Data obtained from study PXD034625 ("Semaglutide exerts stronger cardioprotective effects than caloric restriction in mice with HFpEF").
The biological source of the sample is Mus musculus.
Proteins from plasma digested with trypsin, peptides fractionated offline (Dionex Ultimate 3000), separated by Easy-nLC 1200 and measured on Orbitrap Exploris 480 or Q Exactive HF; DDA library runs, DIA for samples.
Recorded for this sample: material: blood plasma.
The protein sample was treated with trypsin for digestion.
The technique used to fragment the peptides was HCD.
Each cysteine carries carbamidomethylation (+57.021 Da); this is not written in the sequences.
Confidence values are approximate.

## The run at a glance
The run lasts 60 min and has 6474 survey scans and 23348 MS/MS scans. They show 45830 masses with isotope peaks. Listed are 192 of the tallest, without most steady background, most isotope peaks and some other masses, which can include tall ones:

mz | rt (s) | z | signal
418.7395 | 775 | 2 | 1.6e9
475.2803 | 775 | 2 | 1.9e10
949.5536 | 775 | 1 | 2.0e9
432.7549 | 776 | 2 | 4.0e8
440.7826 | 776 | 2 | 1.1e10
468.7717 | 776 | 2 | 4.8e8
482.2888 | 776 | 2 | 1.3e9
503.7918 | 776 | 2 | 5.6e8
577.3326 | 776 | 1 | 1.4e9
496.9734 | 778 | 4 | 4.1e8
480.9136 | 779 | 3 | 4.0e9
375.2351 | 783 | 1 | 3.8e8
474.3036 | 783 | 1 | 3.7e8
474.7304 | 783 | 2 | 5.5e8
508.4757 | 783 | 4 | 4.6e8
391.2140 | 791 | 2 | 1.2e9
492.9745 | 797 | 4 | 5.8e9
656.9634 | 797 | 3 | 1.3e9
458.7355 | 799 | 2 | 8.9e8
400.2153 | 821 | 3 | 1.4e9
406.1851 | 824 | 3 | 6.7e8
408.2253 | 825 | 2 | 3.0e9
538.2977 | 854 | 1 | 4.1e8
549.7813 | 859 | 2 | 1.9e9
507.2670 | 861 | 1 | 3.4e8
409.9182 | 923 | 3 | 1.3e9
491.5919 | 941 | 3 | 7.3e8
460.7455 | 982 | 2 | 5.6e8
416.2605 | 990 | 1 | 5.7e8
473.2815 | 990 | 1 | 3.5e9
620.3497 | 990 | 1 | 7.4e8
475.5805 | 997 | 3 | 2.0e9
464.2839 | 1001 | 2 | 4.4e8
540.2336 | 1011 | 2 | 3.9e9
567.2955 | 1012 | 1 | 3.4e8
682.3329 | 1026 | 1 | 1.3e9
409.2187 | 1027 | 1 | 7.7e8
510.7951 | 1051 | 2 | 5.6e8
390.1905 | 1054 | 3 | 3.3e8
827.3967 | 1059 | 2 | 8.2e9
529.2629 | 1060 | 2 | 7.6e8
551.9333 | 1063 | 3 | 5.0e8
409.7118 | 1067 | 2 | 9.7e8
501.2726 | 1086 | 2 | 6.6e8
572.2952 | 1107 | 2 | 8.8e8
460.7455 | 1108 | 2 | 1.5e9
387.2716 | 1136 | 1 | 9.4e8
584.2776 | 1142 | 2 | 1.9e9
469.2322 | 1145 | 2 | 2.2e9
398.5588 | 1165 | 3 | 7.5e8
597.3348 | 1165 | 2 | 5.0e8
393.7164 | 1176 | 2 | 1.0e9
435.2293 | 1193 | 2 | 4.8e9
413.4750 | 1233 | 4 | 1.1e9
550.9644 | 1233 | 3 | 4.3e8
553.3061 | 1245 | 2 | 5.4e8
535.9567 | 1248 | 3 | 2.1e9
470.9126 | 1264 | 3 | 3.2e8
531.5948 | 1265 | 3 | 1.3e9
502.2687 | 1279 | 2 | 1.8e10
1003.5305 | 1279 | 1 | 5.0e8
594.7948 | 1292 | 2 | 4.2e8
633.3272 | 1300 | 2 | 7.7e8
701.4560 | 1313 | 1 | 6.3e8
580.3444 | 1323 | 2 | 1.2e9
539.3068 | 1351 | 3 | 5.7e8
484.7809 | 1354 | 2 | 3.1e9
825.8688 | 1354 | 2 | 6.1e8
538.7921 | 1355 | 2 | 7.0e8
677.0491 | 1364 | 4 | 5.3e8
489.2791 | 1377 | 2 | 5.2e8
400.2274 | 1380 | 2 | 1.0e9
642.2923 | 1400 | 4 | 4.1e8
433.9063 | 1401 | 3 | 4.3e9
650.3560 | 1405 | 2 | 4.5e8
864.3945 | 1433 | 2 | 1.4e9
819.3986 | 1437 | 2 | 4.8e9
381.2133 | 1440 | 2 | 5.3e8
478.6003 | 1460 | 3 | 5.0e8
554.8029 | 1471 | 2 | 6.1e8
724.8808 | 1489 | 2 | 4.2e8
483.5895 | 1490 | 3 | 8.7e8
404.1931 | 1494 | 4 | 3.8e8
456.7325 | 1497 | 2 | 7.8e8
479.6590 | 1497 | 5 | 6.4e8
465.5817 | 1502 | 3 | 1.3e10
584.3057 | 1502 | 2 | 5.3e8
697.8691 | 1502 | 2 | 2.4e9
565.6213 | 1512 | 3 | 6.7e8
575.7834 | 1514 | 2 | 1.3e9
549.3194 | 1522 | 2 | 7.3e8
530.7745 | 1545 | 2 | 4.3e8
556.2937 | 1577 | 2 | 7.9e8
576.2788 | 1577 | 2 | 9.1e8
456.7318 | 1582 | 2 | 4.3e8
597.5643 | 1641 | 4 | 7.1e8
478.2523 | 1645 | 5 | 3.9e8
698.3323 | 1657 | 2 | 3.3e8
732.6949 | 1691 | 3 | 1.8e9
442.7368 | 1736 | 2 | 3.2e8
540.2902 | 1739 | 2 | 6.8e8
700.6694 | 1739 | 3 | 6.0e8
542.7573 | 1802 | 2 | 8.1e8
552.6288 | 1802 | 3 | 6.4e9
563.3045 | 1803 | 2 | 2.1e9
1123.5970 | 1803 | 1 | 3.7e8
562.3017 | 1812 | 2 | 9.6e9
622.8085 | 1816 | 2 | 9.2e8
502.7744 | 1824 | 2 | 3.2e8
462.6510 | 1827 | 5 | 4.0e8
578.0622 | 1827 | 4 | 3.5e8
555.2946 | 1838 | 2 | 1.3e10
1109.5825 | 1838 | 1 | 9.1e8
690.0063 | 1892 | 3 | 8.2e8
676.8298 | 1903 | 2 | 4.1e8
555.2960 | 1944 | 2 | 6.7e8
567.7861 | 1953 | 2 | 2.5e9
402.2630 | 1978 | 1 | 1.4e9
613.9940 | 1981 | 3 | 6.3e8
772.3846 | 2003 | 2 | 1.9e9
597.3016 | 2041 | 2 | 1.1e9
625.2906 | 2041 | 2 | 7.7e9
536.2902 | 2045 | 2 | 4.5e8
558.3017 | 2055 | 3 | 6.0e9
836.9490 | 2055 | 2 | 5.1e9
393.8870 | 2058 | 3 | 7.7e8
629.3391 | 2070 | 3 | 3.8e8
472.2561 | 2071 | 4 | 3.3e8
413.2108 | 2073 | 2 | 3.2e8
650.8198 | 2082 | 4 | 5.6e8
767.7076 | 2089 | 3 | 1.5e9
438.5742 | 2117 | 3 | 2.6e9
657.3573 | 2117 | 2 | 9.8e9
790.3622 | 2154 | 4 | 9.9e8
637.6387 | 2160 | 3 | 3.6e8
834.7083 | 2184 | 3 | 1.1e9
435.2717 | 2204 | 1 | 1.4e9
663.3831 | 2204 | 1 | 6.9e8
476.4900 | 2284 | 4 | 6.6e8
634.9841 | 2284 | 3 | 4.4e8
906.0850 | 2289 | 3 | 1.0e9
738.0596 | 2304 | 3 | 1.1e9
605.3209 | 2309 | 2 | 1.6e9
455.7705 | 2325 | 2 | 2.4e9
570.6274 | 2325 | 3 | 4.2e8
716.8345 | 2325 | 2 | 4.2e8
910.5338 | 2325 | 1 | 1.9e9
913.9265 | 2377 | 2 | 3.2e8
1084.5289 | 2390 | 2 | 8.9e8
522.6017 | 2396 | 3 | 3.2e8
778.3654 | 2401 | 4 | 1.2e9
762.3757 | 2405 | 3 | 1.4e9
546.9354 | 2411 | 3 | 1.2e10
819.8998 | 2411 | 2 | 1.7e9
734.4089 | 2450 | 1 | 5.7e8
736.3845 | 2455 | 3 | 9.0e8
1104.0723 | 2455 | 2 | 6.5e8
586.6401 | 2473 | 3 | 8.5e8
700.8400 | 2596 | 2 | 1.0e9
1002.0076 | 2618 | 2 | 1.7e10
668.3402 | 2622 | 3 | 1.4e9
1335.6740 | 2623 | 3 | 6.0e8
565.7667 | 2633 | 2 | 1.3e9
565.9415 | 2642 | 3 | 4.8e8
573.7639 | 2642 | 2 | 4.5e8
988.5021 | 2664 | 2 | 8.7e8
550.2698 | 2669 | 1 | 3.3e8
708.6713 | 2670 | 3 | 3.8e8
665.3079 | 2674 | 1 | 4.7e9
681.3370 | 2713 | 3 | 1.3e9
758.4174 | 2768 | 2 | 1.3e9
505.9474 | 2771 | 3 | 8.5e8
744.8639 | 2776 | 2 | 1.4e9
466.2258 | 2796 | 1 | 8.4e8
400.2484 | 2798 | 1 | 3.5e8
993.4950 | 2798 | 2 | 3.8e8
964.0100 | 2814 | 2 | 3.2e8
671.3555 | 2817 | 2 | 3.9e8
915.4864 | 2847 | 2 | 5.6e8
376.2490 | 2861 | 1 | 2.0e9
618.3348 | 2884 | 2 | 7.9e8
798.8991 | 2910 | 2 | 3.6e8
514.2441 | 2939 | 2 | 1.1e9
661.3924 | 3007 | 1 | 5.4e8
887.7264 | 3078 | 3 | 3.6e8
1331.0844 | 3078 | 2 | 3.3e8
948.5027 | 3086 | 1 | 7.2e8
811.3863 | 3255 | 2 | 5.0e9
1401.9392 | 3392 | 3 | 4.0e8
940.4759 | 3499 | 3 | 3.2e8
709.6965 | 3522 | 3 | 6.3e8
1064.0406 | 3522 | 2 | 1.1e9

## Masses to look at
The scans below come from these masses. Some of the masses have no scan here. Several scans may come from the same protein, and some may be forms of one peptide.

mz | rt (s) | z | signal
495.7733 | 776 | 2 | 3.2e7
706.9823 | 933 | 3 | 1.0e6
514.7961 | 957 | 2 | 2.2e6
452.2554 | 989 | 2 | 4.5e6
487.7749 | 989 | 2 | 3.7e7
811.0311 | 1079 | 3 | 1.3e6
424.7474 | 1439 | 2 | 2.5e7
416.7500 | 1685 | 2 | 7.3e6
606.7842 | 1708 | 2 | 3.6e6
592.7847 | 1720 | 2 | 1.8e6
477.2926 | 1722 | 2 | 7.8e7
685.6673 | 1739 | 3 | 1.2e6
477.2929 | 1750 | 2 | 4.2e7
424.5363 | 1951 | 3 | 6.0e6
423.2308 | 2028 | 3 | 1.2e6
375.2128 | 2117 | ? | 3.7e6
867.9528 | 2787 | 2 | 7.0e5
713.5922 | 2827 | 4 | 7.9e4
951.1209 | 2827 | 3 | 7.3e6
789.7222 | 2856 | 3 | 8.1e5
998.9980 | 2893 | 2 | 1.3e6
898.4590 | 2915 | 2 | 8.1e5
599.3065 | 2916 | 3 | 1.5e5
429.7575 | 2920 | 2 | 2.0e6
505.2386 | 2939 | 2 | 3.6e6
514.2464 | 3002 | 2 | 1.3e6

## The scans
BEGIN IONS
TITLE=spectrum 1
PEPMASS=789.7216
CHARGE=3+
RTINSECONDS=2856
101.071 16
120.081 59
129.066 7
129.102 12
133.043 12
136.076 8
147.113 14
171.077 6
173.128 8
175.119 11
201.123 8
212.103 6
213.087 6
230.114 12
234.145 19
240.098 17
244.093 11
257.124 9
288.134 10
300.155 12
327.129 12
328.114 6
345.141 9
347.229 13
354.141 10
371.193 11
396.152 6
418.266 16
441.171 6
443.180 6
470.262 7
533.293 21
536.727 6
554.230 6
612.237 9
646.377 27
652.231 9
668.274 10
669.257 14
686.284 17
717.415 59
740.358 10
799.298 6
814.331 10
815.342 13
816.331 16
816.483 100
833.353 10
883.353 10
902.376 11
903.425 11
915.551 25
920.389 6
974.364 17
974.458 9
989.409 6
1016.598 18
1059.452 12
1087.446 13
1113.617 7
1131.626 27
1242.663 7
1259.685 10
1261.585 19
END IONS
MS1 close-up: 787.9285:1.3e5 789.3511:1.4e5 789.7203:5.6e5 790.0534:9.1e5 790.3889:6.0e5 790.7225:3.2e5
Likeliest peptide: QQNSNGGFSSTQDTVVALDALSK
Probability correct: 0.99
Alternatives: none close
From: Murinoglobulin-1 (Mug1, P28665) (or a close relative)
Fragment matches: 147.113: y1+, 234.145: y2+, 347.229: y3+, 418.266: y4+, 533.293: y5+, 646.377: y6+, 717.415: y7+, 816.483: y8+, 915.551: y9+, 1016.598: y10+, 1131.626: y11+, 1259.685: y12+, 257.124: b2+, 686.284: b7+, 833.353: b8+, 920.389: b9+, 129.102: y1-H2O+, 201.123: y4-NH3++, 1113.617: y11-H2O+, 1242.663: y12-NH3+, 240.098: b2-NH3+, 354.141: b3-NH3+, 441.171: b4-NH3+, 554.230: b5-H2O+, 612.237: b6-NH3+, 668.274: b7-H2O+, 669.257: b7-NH3+, 815.342: b8-H2O+, 816.331: b8-NH3+, 902.376: b9-H2O+, 989.409: b10-H2O+, 101.071: a1+, 212.103: int TQ-H2O, 230.114: int TQ, 244.093: int QD, 300.155: int ALD, 327.129: int TQD-H2O, 345.141: int TQD, 371.193: int ALDA, 120.081: immonium F

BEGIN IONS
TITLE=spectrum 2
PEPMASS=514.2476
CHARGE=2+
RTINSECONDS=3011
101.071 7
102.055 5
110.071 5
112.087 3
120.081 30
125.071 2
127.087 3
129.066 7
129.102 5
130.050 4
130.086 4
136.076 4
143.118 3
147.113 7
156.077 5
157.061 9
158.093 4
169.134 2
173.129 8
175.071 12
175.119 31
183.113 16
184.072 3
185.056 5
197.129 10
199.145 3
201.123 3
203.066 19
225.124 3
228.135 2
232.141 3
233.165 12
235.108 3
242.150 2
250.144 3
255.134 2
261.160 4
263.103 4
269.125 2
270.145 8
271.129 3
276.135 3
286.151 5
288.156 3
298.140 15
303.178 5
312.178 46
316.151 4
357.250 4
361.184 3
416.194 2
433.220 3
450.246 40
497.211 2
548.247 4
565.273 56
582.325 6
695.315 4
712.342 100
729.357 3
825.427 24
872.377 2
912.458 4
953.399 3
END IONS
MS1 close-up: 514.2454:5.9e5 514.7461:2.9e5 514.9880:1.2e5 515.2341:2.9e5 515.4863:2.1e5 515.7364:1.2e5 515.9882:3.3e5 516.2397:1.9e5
Likeliest peptide: N[Deamidated]SLFDFQR
Probability correct: 0.99
Alternatives: none close
From: Fibrinogen alpha chain (Fga, E9PV24)
Fragment matches: 175.119: y1+, 303.178: y2+, 450.246: y3+, 565.273: y4+, 712.342: y5+, 825.427: y6+, 912.458: y7+, 203.066: b2+, 316.151: b3+, 158.093: y1-NH3+, 286.151: y2-NH3+, 433.220: y3-NH3+, 548.247: y4-NH3+, 695.315: y5-NH3+, 185.056: b2-H2O+, 298.140: b3-H2O+, 175.071: a2+, 288.156: a3+, 173.129: int SL-CO, 183.113: int SL-H2O, 201.123: int SL, 233.165: int LF-CO, 235.108: int FD-CO, 261.160: int LF, 263.103: int FD, 276.135: int FQ, 101.071: immonium Q, 112.087: immonium R-NH3, 120.081: immonium F

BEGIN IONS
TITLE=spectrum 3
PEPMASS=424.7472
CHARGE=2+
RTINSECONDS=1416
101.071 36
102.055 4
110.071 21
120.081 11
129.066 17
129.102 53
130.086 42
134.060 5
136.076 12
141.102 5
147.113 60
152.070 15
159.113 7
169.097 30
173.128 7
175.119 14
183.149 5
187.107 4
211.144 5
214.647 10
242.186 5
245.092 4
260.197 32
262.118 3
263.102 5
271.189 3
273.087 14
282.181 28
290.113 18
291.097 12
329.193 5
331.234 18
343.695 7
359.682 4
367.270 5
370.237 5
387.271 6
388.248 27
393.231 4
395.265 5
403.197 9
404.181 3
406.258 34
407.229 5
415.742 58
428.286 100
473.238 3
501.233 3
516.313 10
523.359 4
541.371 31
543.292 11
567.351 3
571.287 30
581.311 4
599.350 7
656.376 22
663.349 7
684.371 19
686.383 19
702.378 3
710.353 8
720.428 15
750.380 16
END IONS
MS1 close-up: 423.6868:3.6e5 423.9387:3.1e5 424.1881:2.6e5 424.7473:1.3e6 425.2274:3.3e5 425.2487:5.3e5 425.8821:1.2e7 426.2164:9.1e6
Likeliest peptide: unidentified

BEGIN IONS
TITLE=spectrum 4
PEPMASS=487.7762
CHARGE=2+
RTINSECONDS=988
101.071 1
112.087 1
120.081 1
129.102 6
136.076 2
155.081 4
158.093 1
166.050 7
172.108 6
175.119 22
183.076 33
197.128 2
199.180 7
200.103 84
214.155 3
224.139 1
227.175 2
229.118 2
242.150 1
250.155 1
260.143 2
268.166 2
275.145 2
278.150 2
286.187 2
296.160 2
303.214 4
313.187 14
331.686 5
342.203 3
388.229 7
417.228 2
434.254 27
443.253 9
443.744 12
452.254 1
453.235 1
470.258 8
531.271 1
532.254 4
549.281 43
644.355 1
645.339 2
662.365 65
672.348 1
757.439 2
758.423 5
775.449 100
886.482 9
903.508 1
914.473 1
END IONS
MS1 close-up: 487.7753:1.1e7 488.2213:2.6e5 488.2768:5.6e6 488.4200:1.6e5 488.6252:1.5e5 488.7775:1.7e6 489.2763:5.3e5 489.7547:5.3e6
Likeliest peptide: AQLIDMKR
Probability correct: 0.99
Alternatives: none close
From: Fibrinogen alpha chain (Fga, E9PV24)
Fragment matches: 175.119: y1+, 303.214: y2+, 434.254: y3+, 549.281: y4+, 275.145: y4++, 662.365: y5+, 331.686: y5++, 775.449: y6+, 388.229: y6++, 903.508: y7+, 452.254: y7++, 200.103: b2+, 313.187: b3+, 158.093: y1-NH3+, 286.187: y2-NH3+, 417.228: y3-NH3+, 531.271: y4-H2O+, 532.254: y4-NH3+, 644.355: y5-H2O+, 645.339: y5-NH3+, 757.439: y6-H2O+, 758.423: y6-NH3+, 886.482: y7-NH3+, 443.253: y7-H2O++, 443.744: y7-NH3++, 183.076: b2-NH3+, 296.160: b3-NH3+, 172.108: a2+, 199.180: int LI-CO, 214.155: int QL-CO, 227.175: int LI, 229.118: int ID, 242.150: int QL, 260.143: int MK, 342.203: int LID, 470.258: int QLID, 101.071: immonium Q, 112.087: immonium R-NH3

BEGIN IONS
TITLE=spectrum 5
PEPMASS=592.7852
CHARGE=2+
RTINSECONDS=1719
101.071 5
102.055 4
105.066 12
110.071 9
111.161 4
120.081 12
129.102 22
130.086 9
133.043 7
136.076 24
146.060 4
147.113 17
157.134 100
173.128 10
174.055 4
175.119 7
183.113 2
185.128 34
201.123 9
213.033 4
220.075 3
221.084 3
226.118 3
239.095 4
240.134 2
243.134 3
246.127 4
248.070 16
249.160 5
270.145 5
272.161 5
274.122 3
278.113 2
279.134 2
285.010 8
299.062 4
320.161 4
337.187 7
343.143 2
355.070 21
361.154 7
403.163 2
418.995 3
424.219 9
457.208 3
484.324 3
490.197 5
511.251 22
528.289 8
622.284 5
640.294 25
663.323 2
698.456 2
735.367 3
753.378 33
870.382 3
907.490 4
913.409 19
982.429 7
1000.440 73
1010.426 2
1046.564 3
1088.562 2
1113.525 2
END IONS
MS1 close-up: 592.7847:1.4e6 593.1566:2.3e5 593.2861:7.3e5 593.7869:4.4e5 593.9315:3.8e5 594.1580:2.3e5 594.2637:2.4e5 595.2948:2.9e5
Likeliest peptide: ALSCLESSW[Trp->Kynurenin]K
Probability correct: 0.90
Alternatives: none close
From: Murinoglobulin-1 (Mug1, P28665) (or a close relative)
Fragment matches: 147.113: y1+, 337.187: y2+, 424.219: y3+, 511.251: y4+, 640.294: y5+, 753.378: y6+, 913.409: y7+, 457.208: y7++, 1000.440: y8+, 1113.525: y9+, 185.128: b2+, 272.161: b3+, 129.102: y1-H2O+, 130.086: y1-NH3+, 320.161: y2-NH3+, 622.284: y5-H2O+, 735.367: y6-H2O+, 982.429: y8-H2O+, 157.134: a2+, 173.128: int LS-CO, 183.113: int LS-H2O, 201.123: int LS, 220.075: int SC-CO, 243.134: int LE, 246.127: int CL-CO, 248.070: int SC, 274.122: int CL, 278.113: int SW[Trp->Kynurenin], 343.143: int LSC-H2O, 361.154: int LSC, 403.163: int CLE, 490.197: int SCLE, 102.055: immonium E, 133.043: immonium C(cam)

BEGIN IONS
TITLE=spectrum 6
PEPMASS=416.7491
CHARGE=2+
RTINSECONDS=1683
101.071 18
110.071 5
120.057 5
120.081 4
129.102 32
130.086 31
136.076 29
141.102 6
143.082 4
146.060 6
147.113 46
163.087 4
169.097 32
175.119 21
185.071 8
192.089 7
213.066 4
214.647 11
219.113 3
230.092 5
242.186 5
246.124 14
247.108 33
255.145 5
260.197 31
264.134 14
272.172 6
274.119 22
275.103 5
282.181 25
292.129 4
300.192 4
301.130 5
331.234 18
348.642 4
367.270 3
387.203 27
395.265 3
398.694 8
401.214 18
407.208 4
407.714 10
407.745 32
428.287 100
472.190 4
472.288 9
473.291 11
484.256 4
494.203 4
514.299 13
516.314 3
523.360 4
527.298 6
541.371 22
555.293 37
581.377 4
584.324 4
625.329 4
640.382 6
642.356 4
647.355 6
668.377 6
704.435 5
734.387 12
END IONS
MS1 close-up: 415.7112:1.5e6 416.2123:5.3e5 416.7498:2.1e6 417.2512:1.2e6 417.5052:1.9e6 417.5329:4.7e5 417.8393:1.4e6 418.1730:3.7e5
Likeliest peptide: QYLPALK
Probability correct: 0.99
Alternatives: none close
From: Fibrinogen alpha chain (Fga, E9PV24)
Fragment matches: 147.113: y1+, 260.197: y2+, 331.234: y3+, 428.287: y4+, 214.647: y4++, 541.371: y5+, 704.435: y6+, 292.129: b2+, 129.102: y1-H2O+, 130.086: y1-NH3+, 242.186: y2-H2O+, 274.119: b2-H2O+, 275.103: b2-NH3+, 387.203: b3-H2O+, 484.256: b4-H2O+, 555.293: b5-H2O+, 668.377: b6-H2O+, 101.071: a1+, 264.134: a2+, 407.745: p-H2O++, 141.102: int PA-CO, 169.097: int PA, 282.181: int LPA, 395.265: int LPAL, 136.076: immonium Y

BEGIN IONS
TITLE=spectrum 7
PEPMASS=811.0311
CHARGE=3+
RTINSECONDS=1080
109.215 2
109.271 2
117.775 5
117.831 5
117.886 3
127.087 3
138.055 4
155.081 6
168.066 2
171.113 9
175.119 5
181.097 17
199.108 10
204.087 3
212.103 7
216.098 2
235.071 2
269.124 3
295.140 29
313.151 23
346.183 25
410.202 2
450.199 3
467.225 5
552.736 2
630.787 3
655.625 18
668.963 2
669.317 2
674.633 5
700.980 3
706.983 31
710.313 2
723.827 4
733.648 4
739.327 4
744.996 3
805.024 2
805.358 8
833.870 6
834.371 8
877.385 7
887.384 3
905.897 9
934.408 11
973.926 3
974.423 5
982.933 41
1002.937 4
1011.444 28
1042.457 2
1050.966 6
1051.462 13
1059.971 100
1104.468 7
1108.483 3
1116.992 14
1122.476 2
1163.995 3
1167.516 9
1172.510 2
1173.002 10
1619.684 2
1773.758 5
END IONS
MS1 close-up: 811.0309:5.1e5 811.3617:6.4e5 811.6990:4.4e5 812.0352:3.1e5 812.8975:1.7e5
Likeliest peptide: PTNPGPGGSGYWRPGNSGSGSDGNR
Probability correct: 0.99
Alternatives: none close
From: Fibrinogen alpha chain (Fga, E9PV24)
Fragment matches: 175.119: y1+, 346.183: y3+, 1104.468: y12+, 552.736: y12++, 630.787: y13++, 723.827: y14++, 805.358: y15++, 833.870: y16++, 877.385: y17++, 905.897: y18++, 934.408: y19++, 982.933: y20++, 1011.444: y21++, 1059.971: y22++, 706.983: y22+++, 1116.992: y23++, 744.996: y23+++, 1167.516: y24++, 199.108: b2+, 313.151: b3+, 410.202: b4+, 467.225: b5+, 973.926: y20-H2O++, 974.423: y20-NH3++, 1002.937: y21-NH3++, 1050.966: y22-H2O++, 1051.462: y22-NH3++, 1108.483: y23-NH3++, 181.097: b2-H2O+, 295.140: b3-H2O+, 450.199: b5-NH3+, 171.113: a2+, 805.024: p-H2O+++, 127.087: int PG-CO, 155.081: int PG, 212.103: int NP, 216.098: int TN, 269.124: int NPG, 834.371: y16++ 13C

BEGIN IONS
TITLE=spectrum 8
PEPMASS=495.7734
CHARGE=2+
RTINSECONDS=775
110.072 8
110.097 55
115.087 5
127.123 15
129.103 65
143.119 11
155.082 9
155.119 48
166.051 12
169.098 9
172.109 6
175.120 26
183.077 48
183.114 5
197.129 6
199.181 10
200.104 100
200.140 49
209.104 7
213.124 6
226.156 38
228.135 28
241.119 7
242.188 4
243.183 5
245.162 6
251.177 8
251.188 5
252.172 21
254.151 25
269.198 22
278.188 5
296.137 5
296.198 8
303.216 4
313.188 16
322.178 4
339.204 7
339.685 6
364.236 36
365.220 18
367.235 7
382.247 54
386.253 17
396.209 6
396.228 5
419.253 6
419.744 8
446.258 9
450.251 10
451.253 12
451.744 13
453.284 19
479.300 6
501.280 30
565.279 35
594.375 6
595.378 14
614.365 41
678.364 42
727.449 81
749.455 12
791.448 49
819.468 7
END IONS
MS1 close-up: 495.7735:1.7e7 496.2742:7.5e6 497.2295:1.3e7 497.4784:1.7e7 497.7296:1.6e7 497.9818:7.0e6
Against scan 4, this peptide measures about 15.99 Da heavier. Recurring here: that scan's b2+, b3+, y1+ and y2+. Shifted by that mass, divided by the ion's charge: that scan's y3+ to 450.251, y4+ to 565.279, y5+ to 678.364, y5++ to 339.685, y6+ to 791.448.
Likeliest peptide: AQLIDM[Oxidation]KR
Probability correct: 0.99
Alternatives: none close
From: Fibrinogen alpha chain (Fga, E9PV24)
Fragment matches: 175.120: y1+, 303.216: y2+, 450.251: y3+, 565.279: y4+, 678.364: y5+, 339.685: y5++, 791.448: y6+, 396.228: y6++, 200.104: b2+, 313.188: b3+, 386.253: y3-CH4SO+, 501.280: y4-CH4SO+, 614.365: y5-CH4SO+, 727.449: y6-CH4SO+, 451.253: y7-H2O++, 451.744: y7-NH3++, 183.077: b2-NH3+, 172.109: a2+

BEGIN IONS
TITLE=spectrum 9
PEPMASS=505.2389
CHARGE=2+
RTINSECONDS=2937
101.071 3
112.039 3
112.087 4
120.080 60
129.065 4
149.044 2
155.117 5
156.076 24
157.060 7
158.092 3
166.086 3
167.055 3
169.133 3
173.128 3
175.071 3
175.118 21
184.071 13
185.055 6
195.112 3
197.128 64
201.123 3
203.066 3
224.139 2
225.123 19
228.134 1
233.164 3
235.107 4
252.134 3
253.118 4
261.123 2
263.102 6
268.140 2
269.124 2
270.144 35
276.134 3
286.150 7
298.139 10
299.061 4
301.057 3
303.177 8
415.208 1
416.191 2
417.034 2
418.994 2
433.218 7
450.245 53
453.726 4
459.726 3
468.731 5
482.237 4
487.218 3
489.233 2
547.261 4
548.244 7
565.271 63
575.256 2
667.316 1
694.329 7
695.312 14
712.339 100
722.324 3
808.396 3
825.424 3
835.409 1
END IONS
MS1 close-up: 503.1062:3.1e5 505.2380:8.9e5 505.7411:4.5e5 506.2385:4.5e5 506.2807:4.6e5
Compared with scan 2, the neutral mass is about 18.02 Da lighter. Shared peaks include that scan's y1+, y2+, y3+, y4+, y5+ and y6+. Shifted by that mass: that scan's b2+ to 185.055, b3+ to 298.139.
Likeliest peptide: N[Ammonia-loss]SLFDFQR
Probability correct: 0.70
Alternatives: none close
From: Fibrinogen alpha chain (Fga, E9PV24), if the peptide is right
Fragment matches: 175.118: y1+, 303.177: y2+, 450.245: y3+, 565.271: y4+, 712.339: y5+, 825.424: y6+, 185.055: b2+, 298.139: b3+, 158.092: y1-NH3+, 286.150: y2-NH3+, 433.218: y3-NH3+, 547.261: y4-H2O+, 548.244: y4-NH3+, 694.329: y5-H2O+, 695.312: y5-NH3+, 808.396: y6-NH3+, 157.060: a2+, 270.144: a3+, 173.128: int SL-CO, 201.123: int SL, 235.107: int FD-CO, 263.102: int FD, 276.134: int FQ, 101.071: immonium Q, 112.087: immonium R-NH3, 120.080: immonium F

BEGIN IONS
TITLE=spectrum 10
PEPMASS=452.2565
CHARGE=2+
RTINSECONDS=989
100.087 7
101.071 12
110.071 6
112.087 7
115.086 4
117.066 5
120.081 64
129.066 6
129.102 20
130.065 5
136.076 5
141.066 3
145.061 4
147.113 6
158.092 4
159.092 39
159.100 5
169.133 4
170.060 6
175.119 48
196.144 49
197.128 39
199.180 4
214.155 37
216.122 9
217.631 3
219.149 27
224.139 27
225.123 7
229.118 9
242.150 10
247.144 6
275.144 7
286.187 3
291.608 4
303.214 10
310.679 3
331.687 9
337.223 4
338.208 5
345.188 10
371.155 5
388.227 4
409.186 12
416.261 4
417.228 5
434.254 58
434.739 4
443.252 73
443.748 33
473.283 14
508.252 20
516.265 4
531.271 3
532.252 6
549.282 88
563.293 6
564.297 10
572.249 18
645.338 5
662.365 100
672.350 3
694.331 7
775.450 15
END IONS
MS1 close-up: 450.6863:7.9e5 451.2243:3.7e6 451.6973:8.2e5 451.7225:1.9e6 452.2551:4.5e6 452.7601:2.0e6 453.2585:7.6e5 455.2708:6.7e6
Compared with scan 4, this peptide measures about 71.04 Da lighter. The two peak together, so the shorter may have broken off the longer in the ion source. Recurring here: scan 4's y2+, y3+, y4+, y4++, y5+, y5++, y6+ and y6++. Shifted by that mass: that scan's b3+ to 242.150 (b2+ here).
Likeliest peptide: QLIDMKR
Probability correct: 0.99
Alternatives: none close
From: Fibrinogen alpha chain (Fga, E9PV24)
Fragment matches: 175.119: y1+, 303.214: y2+, 434.254: y3+, 549.282: y4+, 275.144: y4++, 662.365: y5+, 331.687: y5++, 775.450: y6+, 388.227: y6++, 242.150: b2+, 158.092: y1-NH3+, 286.187: y2-NH3+, 417.228: y3-NH3+, 531.271: y4-H2O+, 532.252: y4-NH3+, 645.338: y5-NH3+, 224.139: b2-H2O+, 225.123: b2-NH3+, 337.223: b3-H2O+, 338.208: b3-NH3+, 101.071: a1+, 214.155: a2+, 443.252: p-H2O++, 443.748: p-NH3++, 229.118: int ID, 112.087: immonium R-NH3

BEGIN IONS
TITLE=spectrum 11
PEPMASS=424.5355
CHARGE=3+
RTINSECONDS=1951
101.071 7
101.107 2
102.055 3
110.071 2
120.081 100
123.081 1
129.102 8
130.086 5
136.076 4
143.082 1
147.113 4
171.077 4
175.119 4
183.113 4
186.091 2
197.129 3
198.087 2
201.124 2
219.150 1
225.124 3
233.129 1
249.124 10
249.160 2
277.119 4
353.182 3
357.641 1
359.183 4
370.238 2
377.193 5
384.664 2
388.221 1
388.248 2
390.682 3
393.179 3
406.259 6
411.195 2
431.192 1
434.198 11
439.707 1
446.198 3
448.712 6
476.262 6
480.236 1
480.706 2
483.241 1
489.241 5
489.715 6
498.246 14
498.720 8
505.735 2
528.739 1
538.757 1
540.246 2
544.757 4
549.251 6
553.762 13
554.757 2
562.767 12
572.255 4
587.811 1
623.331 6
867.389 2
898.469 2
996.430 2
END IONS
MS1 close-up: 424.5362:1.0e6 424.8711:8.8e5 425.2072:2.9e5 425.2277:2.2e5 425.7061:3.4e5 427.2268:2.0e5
Likeliest peptide: no reliable match

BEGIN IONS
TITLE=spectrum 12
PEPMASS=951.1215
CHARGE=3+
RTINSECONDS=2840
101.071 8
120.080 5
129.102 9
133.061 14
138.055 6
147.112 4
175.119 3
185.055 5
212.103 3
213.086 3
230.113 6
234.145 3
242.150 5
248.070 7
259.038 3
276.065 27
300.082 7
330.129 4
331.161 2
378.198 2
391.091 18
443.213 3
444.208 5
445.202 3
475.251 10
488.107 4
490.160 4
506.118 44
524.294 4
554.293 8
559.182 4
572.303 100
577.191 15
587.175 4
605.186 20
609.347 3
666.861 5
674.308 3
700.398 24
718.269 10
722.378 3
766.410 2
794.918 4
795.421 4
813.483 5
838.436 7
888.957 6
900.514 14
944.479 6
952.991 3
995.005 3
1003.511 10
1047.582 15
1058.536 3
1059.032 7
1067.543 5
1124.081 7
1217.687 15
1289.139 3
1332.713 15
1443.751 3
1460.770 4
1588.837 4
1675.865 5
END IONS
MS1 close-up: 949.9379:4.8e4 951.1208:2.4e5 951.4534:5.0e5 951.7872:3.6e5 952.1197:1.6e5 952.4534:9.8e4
Likeliest peptide: DCDDVLQTQTSGAQN[Deamidated]GIFSIKPPGSSK
Probability correct: 0.99
Alternatives: none close
From: Fibrinogen alpha chain (Fga, E9PV24)
Fragment matches: 147.112: y1+, 234.145: y2+, 378.198: y4+, 475.251: y5+, 572.303: y6+, 700.398: y7+, 813.483: y8+, 900.514: y9+, 1047.582: y10+, 524.294: y10++, 1217.687: y12+, 609.347: y12++, 1332.713: y13+, 666.861: y13++, 1460.770: y14+, 766.410: y15++, 1588.837: y16+, 794.918: y16++, 1675.865: y17+, 838.436: y17++, 888.957: y18++, 952.991: y19++, 1003.511: y20++, 1067.543: y21++, 1124.081: y22++, 276.065: b2+, 391.091: b3+, 506.118: b4+, 605.186: b5+, 718.269: b6+, 129.102: y1-H2O+, 554.293: y6-H2O+, 1443.751: y14-NH3+, 722.378: y14-NH3++, 944.479: y19-NH3++, 995.005: y20-NH3++, 1058.536: y21-H2O++, 1059.032: y21-NH3++, 488.107: b4-H2O+, 587.175: b5-H2O+, 248.070: a2+, 577.191: a5+, 212.103: int QT-H2O, 230.113: int QT, 242.150: int LQ, 330.129: int DDV, 331.161: int TQT, 443.213: int DDVL, 490.160: int CDDV, 101.071: immonium Q, 120.080: immonium F, 795.421: y16++ 13C

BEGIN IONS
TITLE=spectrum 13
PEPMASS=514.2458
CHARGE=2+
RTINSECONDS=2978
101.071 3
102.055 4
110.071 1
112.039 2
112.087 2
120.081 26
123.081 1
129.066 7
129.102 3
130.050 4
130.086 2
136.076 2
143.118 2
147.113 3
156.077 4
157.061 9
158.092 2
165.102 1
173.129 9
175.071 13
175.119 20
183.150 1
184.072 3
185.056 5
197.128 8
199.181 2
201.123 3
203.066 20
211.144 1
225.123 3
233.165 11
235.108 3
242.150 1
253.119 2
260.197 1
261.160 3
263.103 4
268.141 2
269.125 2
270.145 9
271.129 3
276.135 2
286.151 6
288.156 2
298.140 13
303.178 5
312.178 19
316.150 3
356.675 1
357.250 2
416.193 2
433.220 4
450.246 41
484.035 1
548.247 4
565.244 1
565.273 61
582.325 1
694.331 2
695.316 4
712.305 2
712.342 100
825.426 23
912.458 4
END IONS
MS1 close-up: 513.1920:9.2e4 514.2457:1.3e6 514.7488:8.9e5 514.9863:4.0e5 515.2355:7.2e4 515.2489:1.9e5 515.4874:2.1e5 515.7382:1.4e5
Same precursor as scan 2. Shared peaks include that scan's b3+, y1+, y2+, y3+, y4+, y5+, y6+ and y7+.
Likeliest peptide: N[Deamidated]SLFDFQR
Probability correct: 0.99
Alternatives: none close
From: Fibrinogen alpha chain (Fga, E9PV24)
Fragment matches: 175.119: y1+, 303.178: y2+, 450.246: y3+, 565.273: y4+, 712.342: y5+, 356.675: y5++, 825.426: y6+, 912.458: y7+, 203.066: b2+, 316.150: b3+, 158.092: y1-NH3+, 286.151: y2-NH3+, 433.220: y3-NH3+, 548.247: y4-NH3+, 694.331: y5-H2O+, 695.316: y5-NH3+, 185.056: b2-H2O+, 298.140: b3-H2O+, 175.071: a2+, 288.156: a3+, 173.129: int SL-CO, 201.123: int SL, 233.165: int LF-CO, 235.108: int FD-CO, 261.160: int LF, 263.103: int FD, 276.135: int FQ, 101.071: immonium Q, 112.087: immonium R-NH3, 120.081: immonium F

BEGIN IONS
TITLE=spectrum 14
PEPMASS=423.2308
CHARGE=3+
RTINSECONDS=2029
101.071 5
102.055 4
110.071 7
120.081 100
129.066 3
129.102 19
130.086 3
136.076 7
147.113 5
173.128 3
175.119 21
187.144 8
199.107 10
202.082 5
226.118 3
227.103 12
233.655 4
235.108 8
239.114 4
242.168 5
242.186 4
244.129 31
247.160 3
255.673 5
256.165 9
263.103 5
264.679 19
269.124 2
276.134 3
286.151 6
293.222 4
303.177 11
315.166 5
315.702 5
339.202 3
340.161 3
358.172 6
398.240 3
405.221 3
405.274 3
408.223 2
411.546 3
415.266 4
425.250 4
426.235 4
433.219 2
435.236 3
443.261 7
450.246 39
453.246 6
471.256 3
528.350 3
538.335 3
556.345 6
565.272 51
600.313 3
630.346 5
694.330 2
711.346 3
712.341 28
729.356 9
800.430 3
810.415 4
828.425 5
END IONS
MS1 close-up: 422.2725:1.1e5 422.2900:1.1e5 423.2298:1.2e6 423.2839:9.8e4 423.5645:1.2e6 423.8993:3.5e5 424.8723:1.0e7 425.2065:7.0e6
Relative to scan 2, this peptide measures about 240.19 Da heavier. Recurring here: scan 2's y1+, y2+, y3+, y4+ and y5+. Shifted by that mass: that scan's b2+ to 443.261 (b4+ here), b3+ to 556.345 (b5+ here).
Likeliest peptide: LKNSLFDFQR
Probability correct: 0.98
Alternatives: none close
From: Fibrinogen alpha chain (Fga, E9PV24)
Fragment matches: 175.119: y1+, 303.177: y2+, 450.246: y3+, 565.272: y4+, 712.341: y5+, 242.186: b2+, 443.261: b4+, 556.345: b5+, 286.151: y2-NH3+, 433.219: y3-NH3+, 694.330: y5-H2O+, 339.202: b3-NH3+, 425.250: b4-H2O+, 426.235: b4-NH3+, 538.335: b5-H2O+, 800.430: b7-H2O+, 415.266: a4+, 528.350: a5+, 202.082: int NS, 235.108: int FD-CO, 263.103: int FD, 276.134: int FQ, 315.166: int NSL, 101.071: immonium Q, 120.081: immonium F

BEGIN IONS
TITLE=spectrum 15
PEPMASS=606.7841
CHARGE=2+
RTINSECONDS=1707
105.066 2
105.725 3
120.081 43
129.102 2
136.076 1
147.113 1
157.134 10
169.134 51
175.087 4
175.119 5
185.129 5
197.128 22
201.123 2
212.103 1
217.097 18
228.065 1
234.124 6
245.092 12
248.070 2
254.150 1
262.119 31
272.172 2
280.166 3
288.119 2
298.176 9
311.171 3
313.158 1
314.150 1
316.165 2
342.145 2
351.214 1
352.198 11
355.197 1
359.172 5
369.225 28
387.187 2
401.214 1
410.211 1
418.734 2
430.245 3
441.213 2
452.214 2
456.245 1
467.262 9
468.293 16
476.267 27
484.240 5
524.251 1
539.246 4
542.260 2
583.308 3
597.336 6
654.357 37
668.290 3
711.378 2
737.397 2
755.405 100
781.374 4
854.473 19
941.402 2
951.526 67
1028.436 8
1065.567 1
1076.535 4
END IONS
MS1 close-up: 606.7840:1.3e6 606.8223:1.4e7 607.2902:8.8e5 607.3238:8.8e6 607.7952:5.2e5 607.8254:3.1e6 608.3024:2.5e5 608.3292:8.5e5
Likeliest peptide: ALSCLESSW[Dioxidation]K
Probability correct: 0.35
Alternatives: none close
From: Murinoglobulin-1 (Mug1, P28665) (or a close relative), if the peptide is right
Fragment matches: 147.113: y1+, 452.214: y3+, 539.246: y4+, 668.290: y5+, 781.374: y6+, 941.402: y7+, 1028.436: y8+, 185.129: b2+, 129.102: y1-H2O+, 254.150: b3-H2O+, 157.134: a2+

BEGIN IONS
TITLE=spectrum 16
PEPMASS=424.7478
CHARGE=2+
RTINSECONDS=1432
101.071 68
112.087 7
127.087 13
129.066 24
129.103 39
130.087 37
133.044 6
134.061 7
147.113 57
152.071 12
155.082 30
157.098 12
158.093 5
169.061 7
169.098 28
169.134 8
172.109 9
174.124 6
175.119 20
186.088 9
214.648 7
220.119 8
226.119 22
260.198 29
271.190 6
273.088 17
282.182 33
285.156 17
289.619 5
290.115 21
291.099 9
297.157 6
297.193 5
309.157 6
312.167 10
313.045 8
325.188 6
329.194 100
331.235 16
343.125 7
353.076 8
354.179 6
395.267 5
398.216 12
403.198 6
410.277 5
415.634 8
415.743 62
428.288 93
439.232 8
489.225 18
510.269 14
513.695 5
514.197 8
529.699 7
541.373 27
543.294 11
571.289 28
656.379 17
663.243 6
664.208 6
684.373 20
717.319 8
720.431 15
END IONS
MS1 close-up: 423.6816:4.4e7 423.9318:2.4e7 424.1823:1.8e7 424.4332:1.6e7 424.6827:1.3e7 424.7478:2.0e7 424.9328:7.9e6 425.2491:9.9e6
Likeliest peptide: unknown

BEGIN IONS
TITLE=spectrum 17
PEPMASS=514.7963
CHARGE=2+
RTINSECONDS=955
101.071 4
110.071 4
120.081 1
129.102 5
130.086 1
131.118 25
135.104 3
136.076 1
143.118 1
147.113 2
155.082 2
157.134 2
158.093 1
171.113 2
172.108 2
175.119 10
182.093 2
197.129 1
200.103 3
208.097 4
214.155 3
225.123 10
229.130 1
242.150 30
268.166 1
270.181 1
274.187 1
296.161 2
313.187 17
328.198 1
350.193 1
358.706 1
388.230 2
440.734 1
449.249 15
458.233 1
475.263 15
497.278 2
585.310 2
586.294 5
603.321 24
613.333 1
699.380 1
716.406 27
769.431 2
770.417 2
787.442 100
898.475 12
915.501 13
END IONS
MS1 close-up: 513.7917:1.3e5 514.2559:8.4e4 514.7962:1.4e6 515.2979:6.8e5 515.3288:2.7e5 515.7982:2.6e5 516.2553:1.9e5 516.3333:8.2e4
Likeliest peptide: IQALQSNVR
Probability correct: 0.99
Alternatives: none close
From: Fibrinogen alpha chain (Fga, E9PV24)
Fragment matches: 175.119: y1+, 274.187: y2+, 388.230: y3+, 475.263: y4+, 603.321: y5+, 716.406: y6+, 358.706: y6++, 787.442: y7+, 915.501: y8+, 242.150: b2+, 313.187: b3+, 158.093: y1-NH3+, 458.233: y4-NH3+, 229.130: y4-H2O++, 585.310: y5-H2O+, 586.294: y5-NH3+, 699.380: y6-NH3+, 350.193: y6-NH3++, 769.431: y7-H2O+, 770.417: y7-NH3+, 898.475: y8-NH3+, 449.249: y8-H2O++, 225.123: b2-NH3+, 296.161: b3-NH3+, 214.155: a2+, 172.108: int QA-CO, 200.103: int QA, 101.071: immonium Q

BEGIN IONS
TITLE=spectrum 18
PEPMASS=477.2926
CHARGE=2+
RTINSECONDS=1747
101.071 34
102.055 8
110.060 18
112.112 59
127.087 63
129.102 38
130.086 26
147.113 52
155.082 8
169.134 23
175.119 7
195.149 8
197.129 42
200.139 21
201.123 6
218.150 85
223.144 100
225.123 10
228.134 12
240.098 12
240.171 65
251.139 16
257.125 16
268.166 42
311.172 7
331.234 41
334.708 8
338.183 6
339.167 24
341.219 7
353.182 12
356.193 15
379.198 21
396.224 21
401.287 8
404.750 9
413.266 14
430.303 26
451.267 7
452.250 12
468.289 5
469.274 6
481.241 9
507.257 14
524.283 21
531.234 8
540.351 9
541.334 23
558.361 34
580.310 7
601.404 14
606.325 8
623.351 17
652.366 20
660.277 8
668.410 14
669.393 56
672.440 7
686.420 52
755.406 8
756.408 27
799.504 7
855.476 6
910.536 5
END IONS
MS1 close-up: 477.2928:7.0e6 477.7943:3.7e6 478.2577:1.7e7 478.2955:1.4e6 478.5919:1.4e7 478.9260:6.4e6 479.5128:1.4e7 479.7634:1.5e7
Likeliest peptide: [Delta:H(2)C(2)]-QLQQVIAK
Probability correct: 0.90
Alternatives: none close
From: Fibrinogen alpha chain (Fga, E9PV24)
Fragment matches: 147.113: y1+, 218.150: y2+, 331.234: y3+, 430.303: y4+, 558.361: y5+, 686.420: y6+, 799.504: y7+, 155.082: b1+, 268.166: b2+, 396.224: b3+, 524.283: b4+, 623.351: b5+, 129.102: y1-H2O+, 130.086: y1-NH3+, 200.139: y2-H2O+, 201.123: y2-NH3+, 541.334: y5-NH3+, 669.393: y6-NH3+, 251.139: b2-NH3+, 379.198: b3-NH3+, 507.257: b4-NH3+, 606.325: b5-NH3+, 127.087: a1+, 240.171: a2+, 468.289: p-H2O++, 228.134: int QV, 257.125: int QQ, 341.219: int QVI, 356.193: int QQV, 469.274: int LQQV, 101.071: immonium Q

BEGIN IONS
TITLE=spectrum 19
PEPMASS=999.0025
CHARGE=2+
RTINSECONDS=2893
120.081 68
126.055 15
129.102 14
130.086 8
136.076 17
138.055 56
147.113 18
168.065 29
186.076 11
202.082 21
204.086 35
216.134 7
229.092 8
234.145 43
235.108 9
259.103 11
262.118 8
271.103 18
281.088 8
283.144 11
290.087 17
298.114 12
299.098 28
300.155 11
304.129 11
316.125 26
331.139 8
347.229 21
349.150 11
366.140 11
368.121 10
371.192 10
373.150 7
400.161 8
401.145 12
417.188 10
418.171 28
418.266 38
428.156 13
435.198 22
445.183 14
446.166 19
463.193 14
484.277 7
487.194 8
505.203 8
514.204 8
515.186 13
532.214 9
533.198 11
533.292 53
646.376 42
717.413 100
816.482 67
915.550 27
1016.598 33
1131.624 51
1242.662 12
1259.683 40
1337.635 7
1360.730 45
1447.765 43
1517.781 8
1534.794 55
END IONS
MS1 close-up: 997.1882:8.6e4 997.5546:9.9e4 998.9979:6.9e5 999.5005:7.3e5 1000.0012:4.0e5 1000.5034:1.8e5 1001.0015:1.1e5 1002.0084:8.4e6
Relative to scan 1, the neutral mass is about 370.15 Da lighter. Recurring here: scan 1's y5+, y6+, y7+, y8+, y9+, y10+, y11+ and y12+. Shifted by that mass: scan 1's b7+ to 316.125 (b4+ here), b8+ to 463.193 (b5+ here).
Likeliest peptide: SNGGFSSTQDTVVALDALSK
Probability correct: 0.90
Alternatives: none close
From: Murinoglobulin-1 (Mug1, P28665) (or a close relative)
Fragment matches: 147.113: y1+, 234.145: y2+, 347.229: y3+, 418.266: y4+, 533.292: y5+, 646.376: y6+, 717.413: y7+, 816.482: y8+, 915.550: y9+, 1016.598: y10+, 1131.624: y11+, 1259.683: y12+, 1360.730: y13+, 1447.765: y14+, 1534.794: y15+, 202.082: b2+, 259.103: b3+, 316.125: b4+, 463.193: b5+, 129.102: y1-H2O+, 130.086: y1-NH3+, 216.134: y2-H2O+, 1242.662: y12-NH3+, 298.114: b4-H2O+, 299.098: b4-NH3+, 445.183: b5-H2O+, 446.166: b5-NH3+, 532.214: b6-H2O+, 533.198: b6-NH3+, 435.198: a5+, 229.092: int NGG, 235.108: int FS, 262.118: int GGF, 300.155: int ALD, 349.150: int GGFS, 371.192: int ALDA, 120.081: immonium F

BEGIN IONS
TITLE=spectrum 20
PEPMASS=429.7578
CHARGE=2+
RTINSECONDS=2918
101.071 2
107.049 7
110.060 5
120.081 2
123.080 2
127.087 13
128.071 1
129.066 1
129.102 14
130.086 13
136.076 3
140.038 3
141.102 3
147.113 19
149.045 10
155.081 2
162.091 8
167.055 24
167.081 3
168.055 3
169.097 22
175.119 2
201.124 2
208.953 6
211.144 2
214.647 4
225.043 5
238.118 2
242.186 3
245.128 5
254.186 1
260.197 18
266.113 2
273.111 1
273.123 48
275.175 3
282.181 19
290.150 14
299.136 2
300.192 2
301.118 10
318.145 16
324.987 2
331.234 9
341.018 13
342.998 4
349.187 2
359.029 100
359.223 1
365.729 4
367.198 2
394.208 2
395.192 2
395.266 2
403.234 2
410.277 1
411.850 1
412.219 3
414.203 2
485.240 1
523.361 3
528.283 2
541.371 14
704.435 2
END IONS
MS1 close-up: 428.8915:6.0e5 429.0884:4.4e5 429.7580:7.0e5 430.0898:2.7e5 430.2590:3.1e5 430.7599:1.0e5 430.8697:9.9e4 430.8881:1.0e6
Relative to scan 6, this peptide measures about 26.02 Da heavier. Recurring here: scan 6's y1+, y2+, y3+, y4++, y5+ and y6+. Shifted by that mass: scan 6's b2+ to 318.145.
Likeliest peptide: [Delta:H(2)C(2)]-QYLPALK
Probability correct: 0.90
Alternatives: none close
From: Fibrinogen alpha chain (Fga, E9PV24)
Fragment matches: 147.113: y1+, 260.197: y2+, 331.234: y3+, 214.647: y4++, 541.371: y5+, 704.435: y6+, 155.081: b1+, 318.145: b2+, 528.283: b4+, 129.102: y1-H2O+, 130.086: y1-NH3+, 242.186: y2-H2O+, 410.277: y4-H2O+, 301.118: b2-NH3+, 414.203: b3-NH3+, 127.087: a1+, 290.150: a2+, 403.234: a3+, 282.181: int LPA, 395.266: int LPAL, 101.071: immonium Q, 136.076: immonium Y

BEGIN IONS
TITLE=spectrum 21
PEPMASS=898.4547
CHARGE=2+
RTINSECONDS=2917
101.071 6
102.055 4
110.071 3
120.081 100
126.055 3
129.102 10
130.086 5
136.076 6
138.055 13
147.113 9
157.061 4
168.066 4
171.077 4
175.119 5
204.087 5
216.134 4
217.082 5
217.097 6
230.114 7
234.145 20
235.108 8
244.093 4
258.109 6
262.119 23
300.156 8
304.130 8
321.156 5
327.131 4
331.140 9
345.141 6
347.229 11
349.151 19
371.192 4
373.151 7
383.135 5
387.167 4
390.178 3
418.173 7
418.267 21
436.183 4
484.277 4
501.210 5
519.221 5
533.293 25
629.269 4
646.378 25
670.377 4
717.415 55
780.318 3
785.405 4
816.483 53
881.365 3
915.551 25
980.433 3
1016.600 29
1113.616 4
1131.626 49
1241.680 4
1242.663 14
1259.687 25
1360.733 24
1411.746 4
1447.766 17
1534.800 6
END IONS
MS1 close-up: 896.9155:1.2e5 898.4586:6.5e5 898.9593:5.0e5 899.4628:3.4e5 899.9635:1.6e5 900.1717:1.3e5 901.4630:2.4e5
Compared with scan 19, this peptide measures about 201.10 Da lighter. The peaks in common include scan 19's y8+, y9+, y10+, y11+, y12+, y13+, y14+ and y15+.
Likeliest peptide: GGFSSTQDTVVALDALSK
Probability correct: 0.99
Alternatives: none close
From: Murinoglobulin-1 (Mug1, P28665) (or a close relative)
Fragment matches: 147.113: y1+, 234.145: y2+, 347.229: y3+, 418.267: y4+, 533.293: y5+, 646.378: y6+, 717.415: y7+, 816.483: y8+, 915.551: y9+, 1016.600: y10+, 1131.626: y11+, 1259.687: y12+, 1360.733: y13+, 1447.766: y14+, 1534.800: y15+, 262.119: b3+, 349.151: b4+, 436.183: b5+, 780.318: b8+, 881.365: b9+, 980.433: b10+, 129.102: y1-H2O+, 130.086: y1-NH3+, 216.134: y2-H2O+, 1113.616: y11-H2O+, 1241.680: y12-H2O+, 1242.663: y12-NH3+, 331.140: b4-H2O+, 418.173: b5-H2O+, 519.221: b6-H2O+, 321.156: a4+, 217.082: int DT, 217.097: int FS-H2O, 230.114: int TQ, 235.108: int FS, 244.093: int QD, 300.156: int ALD, 327.131: int TQD-H2O, 345.141: int TQD, 371.192: int ALDA, 101.071: immonium Q, 120.081: immonium F

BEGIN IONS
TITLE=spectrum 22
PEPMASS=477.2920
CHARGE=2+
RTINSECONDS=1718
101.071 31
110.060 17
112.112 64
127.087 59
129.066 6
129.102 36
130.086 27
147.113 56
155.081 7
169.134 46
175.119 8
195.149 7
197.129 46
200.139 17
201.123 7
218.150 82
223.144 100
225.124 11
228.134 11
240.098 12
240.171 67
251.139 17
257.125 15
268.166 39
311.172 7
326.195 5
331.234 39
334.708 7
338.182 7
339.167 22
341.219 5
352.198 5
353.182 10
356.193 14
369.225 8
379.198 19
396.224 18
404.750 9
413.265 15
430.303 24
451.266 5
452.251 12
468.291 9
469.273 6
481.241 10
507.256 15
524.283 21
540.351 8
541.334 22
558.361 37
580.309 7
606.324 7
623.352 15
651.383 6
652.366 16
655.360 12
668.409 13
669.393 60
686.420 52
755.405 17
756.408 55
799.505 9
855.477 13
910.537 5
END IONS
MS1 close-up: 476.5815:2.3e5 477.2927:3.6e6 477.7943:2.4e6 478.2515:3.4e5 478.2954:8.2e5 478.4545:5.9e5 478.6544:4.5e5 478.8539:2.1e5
Same precursor as scan 18 and at about the same time. Recurring here: scan 18's b5+, y1+, y2+, y3+, y4+, y5+, y6+ and y7+.
Likeliest peptide: [Delta:H(2)C(2)]-QLQQVIAK
Probability correct: 0.90
Alternatives: none close
From: Fibrinogen alpha chain (Fga, E9PV24)
Fragment matches: 147.113: y1+, 218.150: y2+, 331.234: y3+, 430.303: y4+, 558.361: y5+, 686.420: y6+, 799.505: y7+, 155.081: b1+, 268.166: b2+, 396.224: b3+, 524.283: b4+, 623.352: b5+, 129.102: y1-H2O+, 130.086: y1-NH3+, 200.139: y2-H2O+, 201.123: y2-NH3+, 541.334: y5-NH3+, 669.393: y6-NH3+, 251.139: b2-NH3+, 379.198: b3-NH3+, 507.256: b4-NH3+, 606.324: b5-NH3+, 127.087: a1+, 240.171: a2+, 468.291: p-H2O++, 228.134: int QV, 257.125: int QQ, 341.219: int QVI, 356.193: int QQV, 101.071: immonium Q

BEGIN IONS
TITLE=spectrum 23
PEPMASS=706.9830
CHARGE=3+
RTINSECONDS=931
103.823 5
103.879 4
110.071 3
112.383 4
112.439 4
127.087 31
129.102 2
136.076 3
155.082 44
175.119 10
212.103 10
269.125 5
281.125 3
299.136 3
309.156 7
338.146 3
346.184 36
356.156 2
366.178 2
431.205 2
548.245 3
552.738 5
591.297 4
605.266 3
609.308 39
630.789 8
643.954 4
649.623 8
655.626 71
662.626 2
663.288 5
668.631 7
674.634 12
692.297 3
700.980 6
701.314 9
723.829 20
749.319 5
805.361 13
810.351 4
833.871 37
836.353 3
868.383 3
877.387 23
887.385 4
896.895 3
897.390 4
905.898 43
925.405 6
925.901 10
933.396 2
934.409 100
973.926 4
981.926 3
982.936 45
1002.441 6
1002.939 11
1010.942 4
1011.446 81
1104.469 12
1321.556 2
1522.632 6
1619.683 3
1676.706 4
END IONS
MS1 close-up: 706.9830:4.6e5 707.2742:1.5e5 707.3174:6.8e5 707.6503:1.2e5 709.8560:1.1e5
Against scan 7, this peptide measures about 312.14 Da lighter. Recurring here: scan 7's y14++, y15++, y16++, y17++, y18++, y19++, y20++ and y21++. Shifted by that mass: that scan's b5+ to 155.082 (b2+ here).
Likeliest peptide: PGPGGSGYWRPGNSGSGSDGNR
Probability correct: 0.99
Alternatives: none close
From: Fibrinogen alpha chain (Fga, E9PV24)
Fragment matches: 175.119: y1+, 346.184: y3+, 548.245: y5+, 605.266: y6+, 692.297: y7+, 749.319: y8+, 836.353: y9+, 1104.469: y12+, 552.738: y12++, 630.789: y13++, 723.829: y14++, 805.361: y15++, 833.871: y16++, 877.387: y17++, 905.898: y18++, 934.409: y19++, 982.936: y20++, 655.626: y20+++, 1011.446: y21++, 674.634: y21+++, 155.082: b2+, 309.156: b4+, 366.178: b5+, 887.385: b19++, 868.383: y17-H2O++, 896.895: y18-H2O++, 897.390: y18-NH3++, 925.405: y19-H2O++, 925.901: y19-NH3++, 973.926: y20-H2O++, 1002.441: y21-H2O++, 1002.939: y21-NH3++, 127.087: a2+, 700.980: p-H2O+++, 701.314: p-NH3+++, 212.103: int GPG, 269.125: int PGN, 299.136: int PGGS, 356.156: int PGNS, 136.076: immonium Y

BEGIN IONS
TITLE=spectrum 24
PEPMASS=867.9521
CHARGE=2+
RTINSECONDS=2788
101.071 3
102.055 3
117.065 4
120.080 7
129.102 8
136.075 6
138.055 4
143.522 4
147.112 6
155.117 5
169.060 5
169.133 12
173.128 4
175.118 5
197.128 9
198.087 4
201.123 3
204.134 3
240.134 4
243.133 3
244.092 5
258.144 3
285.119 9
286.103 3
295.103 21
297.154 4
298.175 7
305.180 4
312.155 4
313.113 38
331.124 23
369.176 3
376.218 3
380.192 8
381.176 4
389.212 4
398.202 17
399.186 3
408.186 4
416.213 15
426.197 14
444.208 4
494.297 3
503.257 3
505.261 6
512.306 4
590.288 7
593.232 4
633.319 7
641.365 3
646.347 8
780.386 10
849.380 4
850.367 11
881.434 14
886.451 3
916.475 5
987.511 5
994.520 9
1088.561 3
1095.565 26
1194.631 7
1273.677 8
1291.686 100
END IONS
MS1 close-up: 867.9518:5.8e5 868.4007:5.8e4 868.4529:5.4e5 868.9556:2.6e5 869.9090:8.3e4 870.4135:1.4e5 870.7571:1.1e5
Likeliest peptide: EGGSIPVTLTFQEATGK
Probability correct: 0.99
Alternatives: none close
From: Cytosolic non-specific dipeptidase (Cndp2, Q9D1A2)
Fragment matches: 147.112: y1+, 204.134: y2+, 305.180: y3+, 376.218: y4+, 505.261: y5+, 633.319: y6+, 780.386: y7+, 881.434: y8+, 994.520: y9+, 1095.565: y10+, 1194.631: y11+, 1291.686: y12+, 646.347: y12++, 244.092: b3+, 331.124: b4+, 444.208: b5+, 129.102: y1-H2O+, 1273.677: y12-H2O+, 169.060: b2-H2O+, 313.113: b4-H2O+, 426.197: b5-H2O+, 102.055: a1+, 416.213: a5+, 169.133: int PV-CO, 173.128: int SI-CO, 197.128: int PV, 201.123: int SI, 240.134: int GSI-H2O, 258.144: int GSI, 298.175: int SIP, 512.306: int PVTLT, 101.071: immonium Q, 120.080: immonium F

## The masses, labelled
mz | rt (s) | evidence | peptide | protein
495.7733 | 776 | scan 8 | AQLIDM[Oxidation]KR | Fga
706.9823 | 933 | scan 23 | PGPGGSGYWRPGNSGSGSDGNR | Fga
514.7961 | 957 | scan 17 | IQALQSNVR | Fga
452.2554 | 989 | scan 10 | QLIDMKR | Fga
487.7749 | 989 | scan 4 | AQLIDMKR | Fga
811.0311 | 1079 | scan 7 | PTNPGPGGSGYWRPGNSGSGSDGNR | Fga
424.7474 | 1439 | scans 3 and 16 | not assigned | -
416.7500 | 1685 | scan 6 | QYLPALK | Fga
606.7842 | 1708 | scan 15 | ALSCLESSW[Dioxidation]K (only a guess) | Mug1 (or a close relative), if the peptide is right
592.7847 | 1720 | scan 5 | ALSCLESSW[Trp->Kynurenin]K | Mug1 (or a close relative)
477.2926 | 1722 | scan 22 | [Delta:H(2)C(2)]-QLQQVIAK | Fga
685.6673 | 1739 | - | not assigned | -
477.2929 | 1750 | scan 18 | [Delta:H(2)C(2)]-QLQQVIAK | Fga
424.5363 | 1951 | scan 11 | not assigned | -
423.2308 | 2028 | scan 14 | LKNSLFDFQR | Fga
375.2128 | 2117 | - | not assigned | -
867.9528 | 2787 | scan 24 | EGGSIPVTLTFQEATGK | Cndp2
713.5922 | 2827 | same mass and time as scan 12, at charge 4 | DCDDVLQTQTSGAQN[Deamidated]GIFSIKPPGSSK | Fga
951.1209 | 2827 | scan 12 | DCDDVLQTQTSGAQN[Deamidated]GIFSIKPPGSSK | Fga
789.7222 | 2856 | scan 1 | QQNSNGGFSSTQDTVVALDALSK | Mug1 (or a close relative)
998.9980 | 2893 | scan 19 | SNGGFSSTQDTVVALDALSK | Mug1 (or a close relative)
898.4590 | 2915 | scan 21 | GGFSSTQDTVVALDALSK | Mug1 (or a close relative)
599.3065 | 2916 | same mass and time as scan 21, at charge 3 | GGFSSTQDTVVALDALSK | Mug1 (or a close relative)
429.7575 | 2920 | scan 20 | [Delta:H(2)C(2)]-QYLPALK | Fga
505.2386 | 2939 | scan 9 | N[Ammonia-loss]SLFDFQR (uncertain) | Fga, if the peptide is right
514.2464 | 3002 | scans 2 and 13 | N[Deamidated]SLFDFQR | Fga

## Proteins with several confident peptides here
- Scans 1, 5, 19 and 21: 4 peptides of Murinoglobulin-1 (Mug1, P28665). These scans cover residues 1126-1135 and 1243-1265 of its 1476 residues. Each could also come from a close relative. Scan 15 may belong here too.
- Scans 2, 4, 6, 7, 8, 10, 12, 13, 14, 17, 18, 20, 22 and 23: 10 peptides of Fibrinogen alpha chain (Fga, E9PV24). These scans cover residues 89-98, 153-169, 204-211, 220-226, 299-323 and 554-580 of its 789 residues. Scan 9 may belong here too.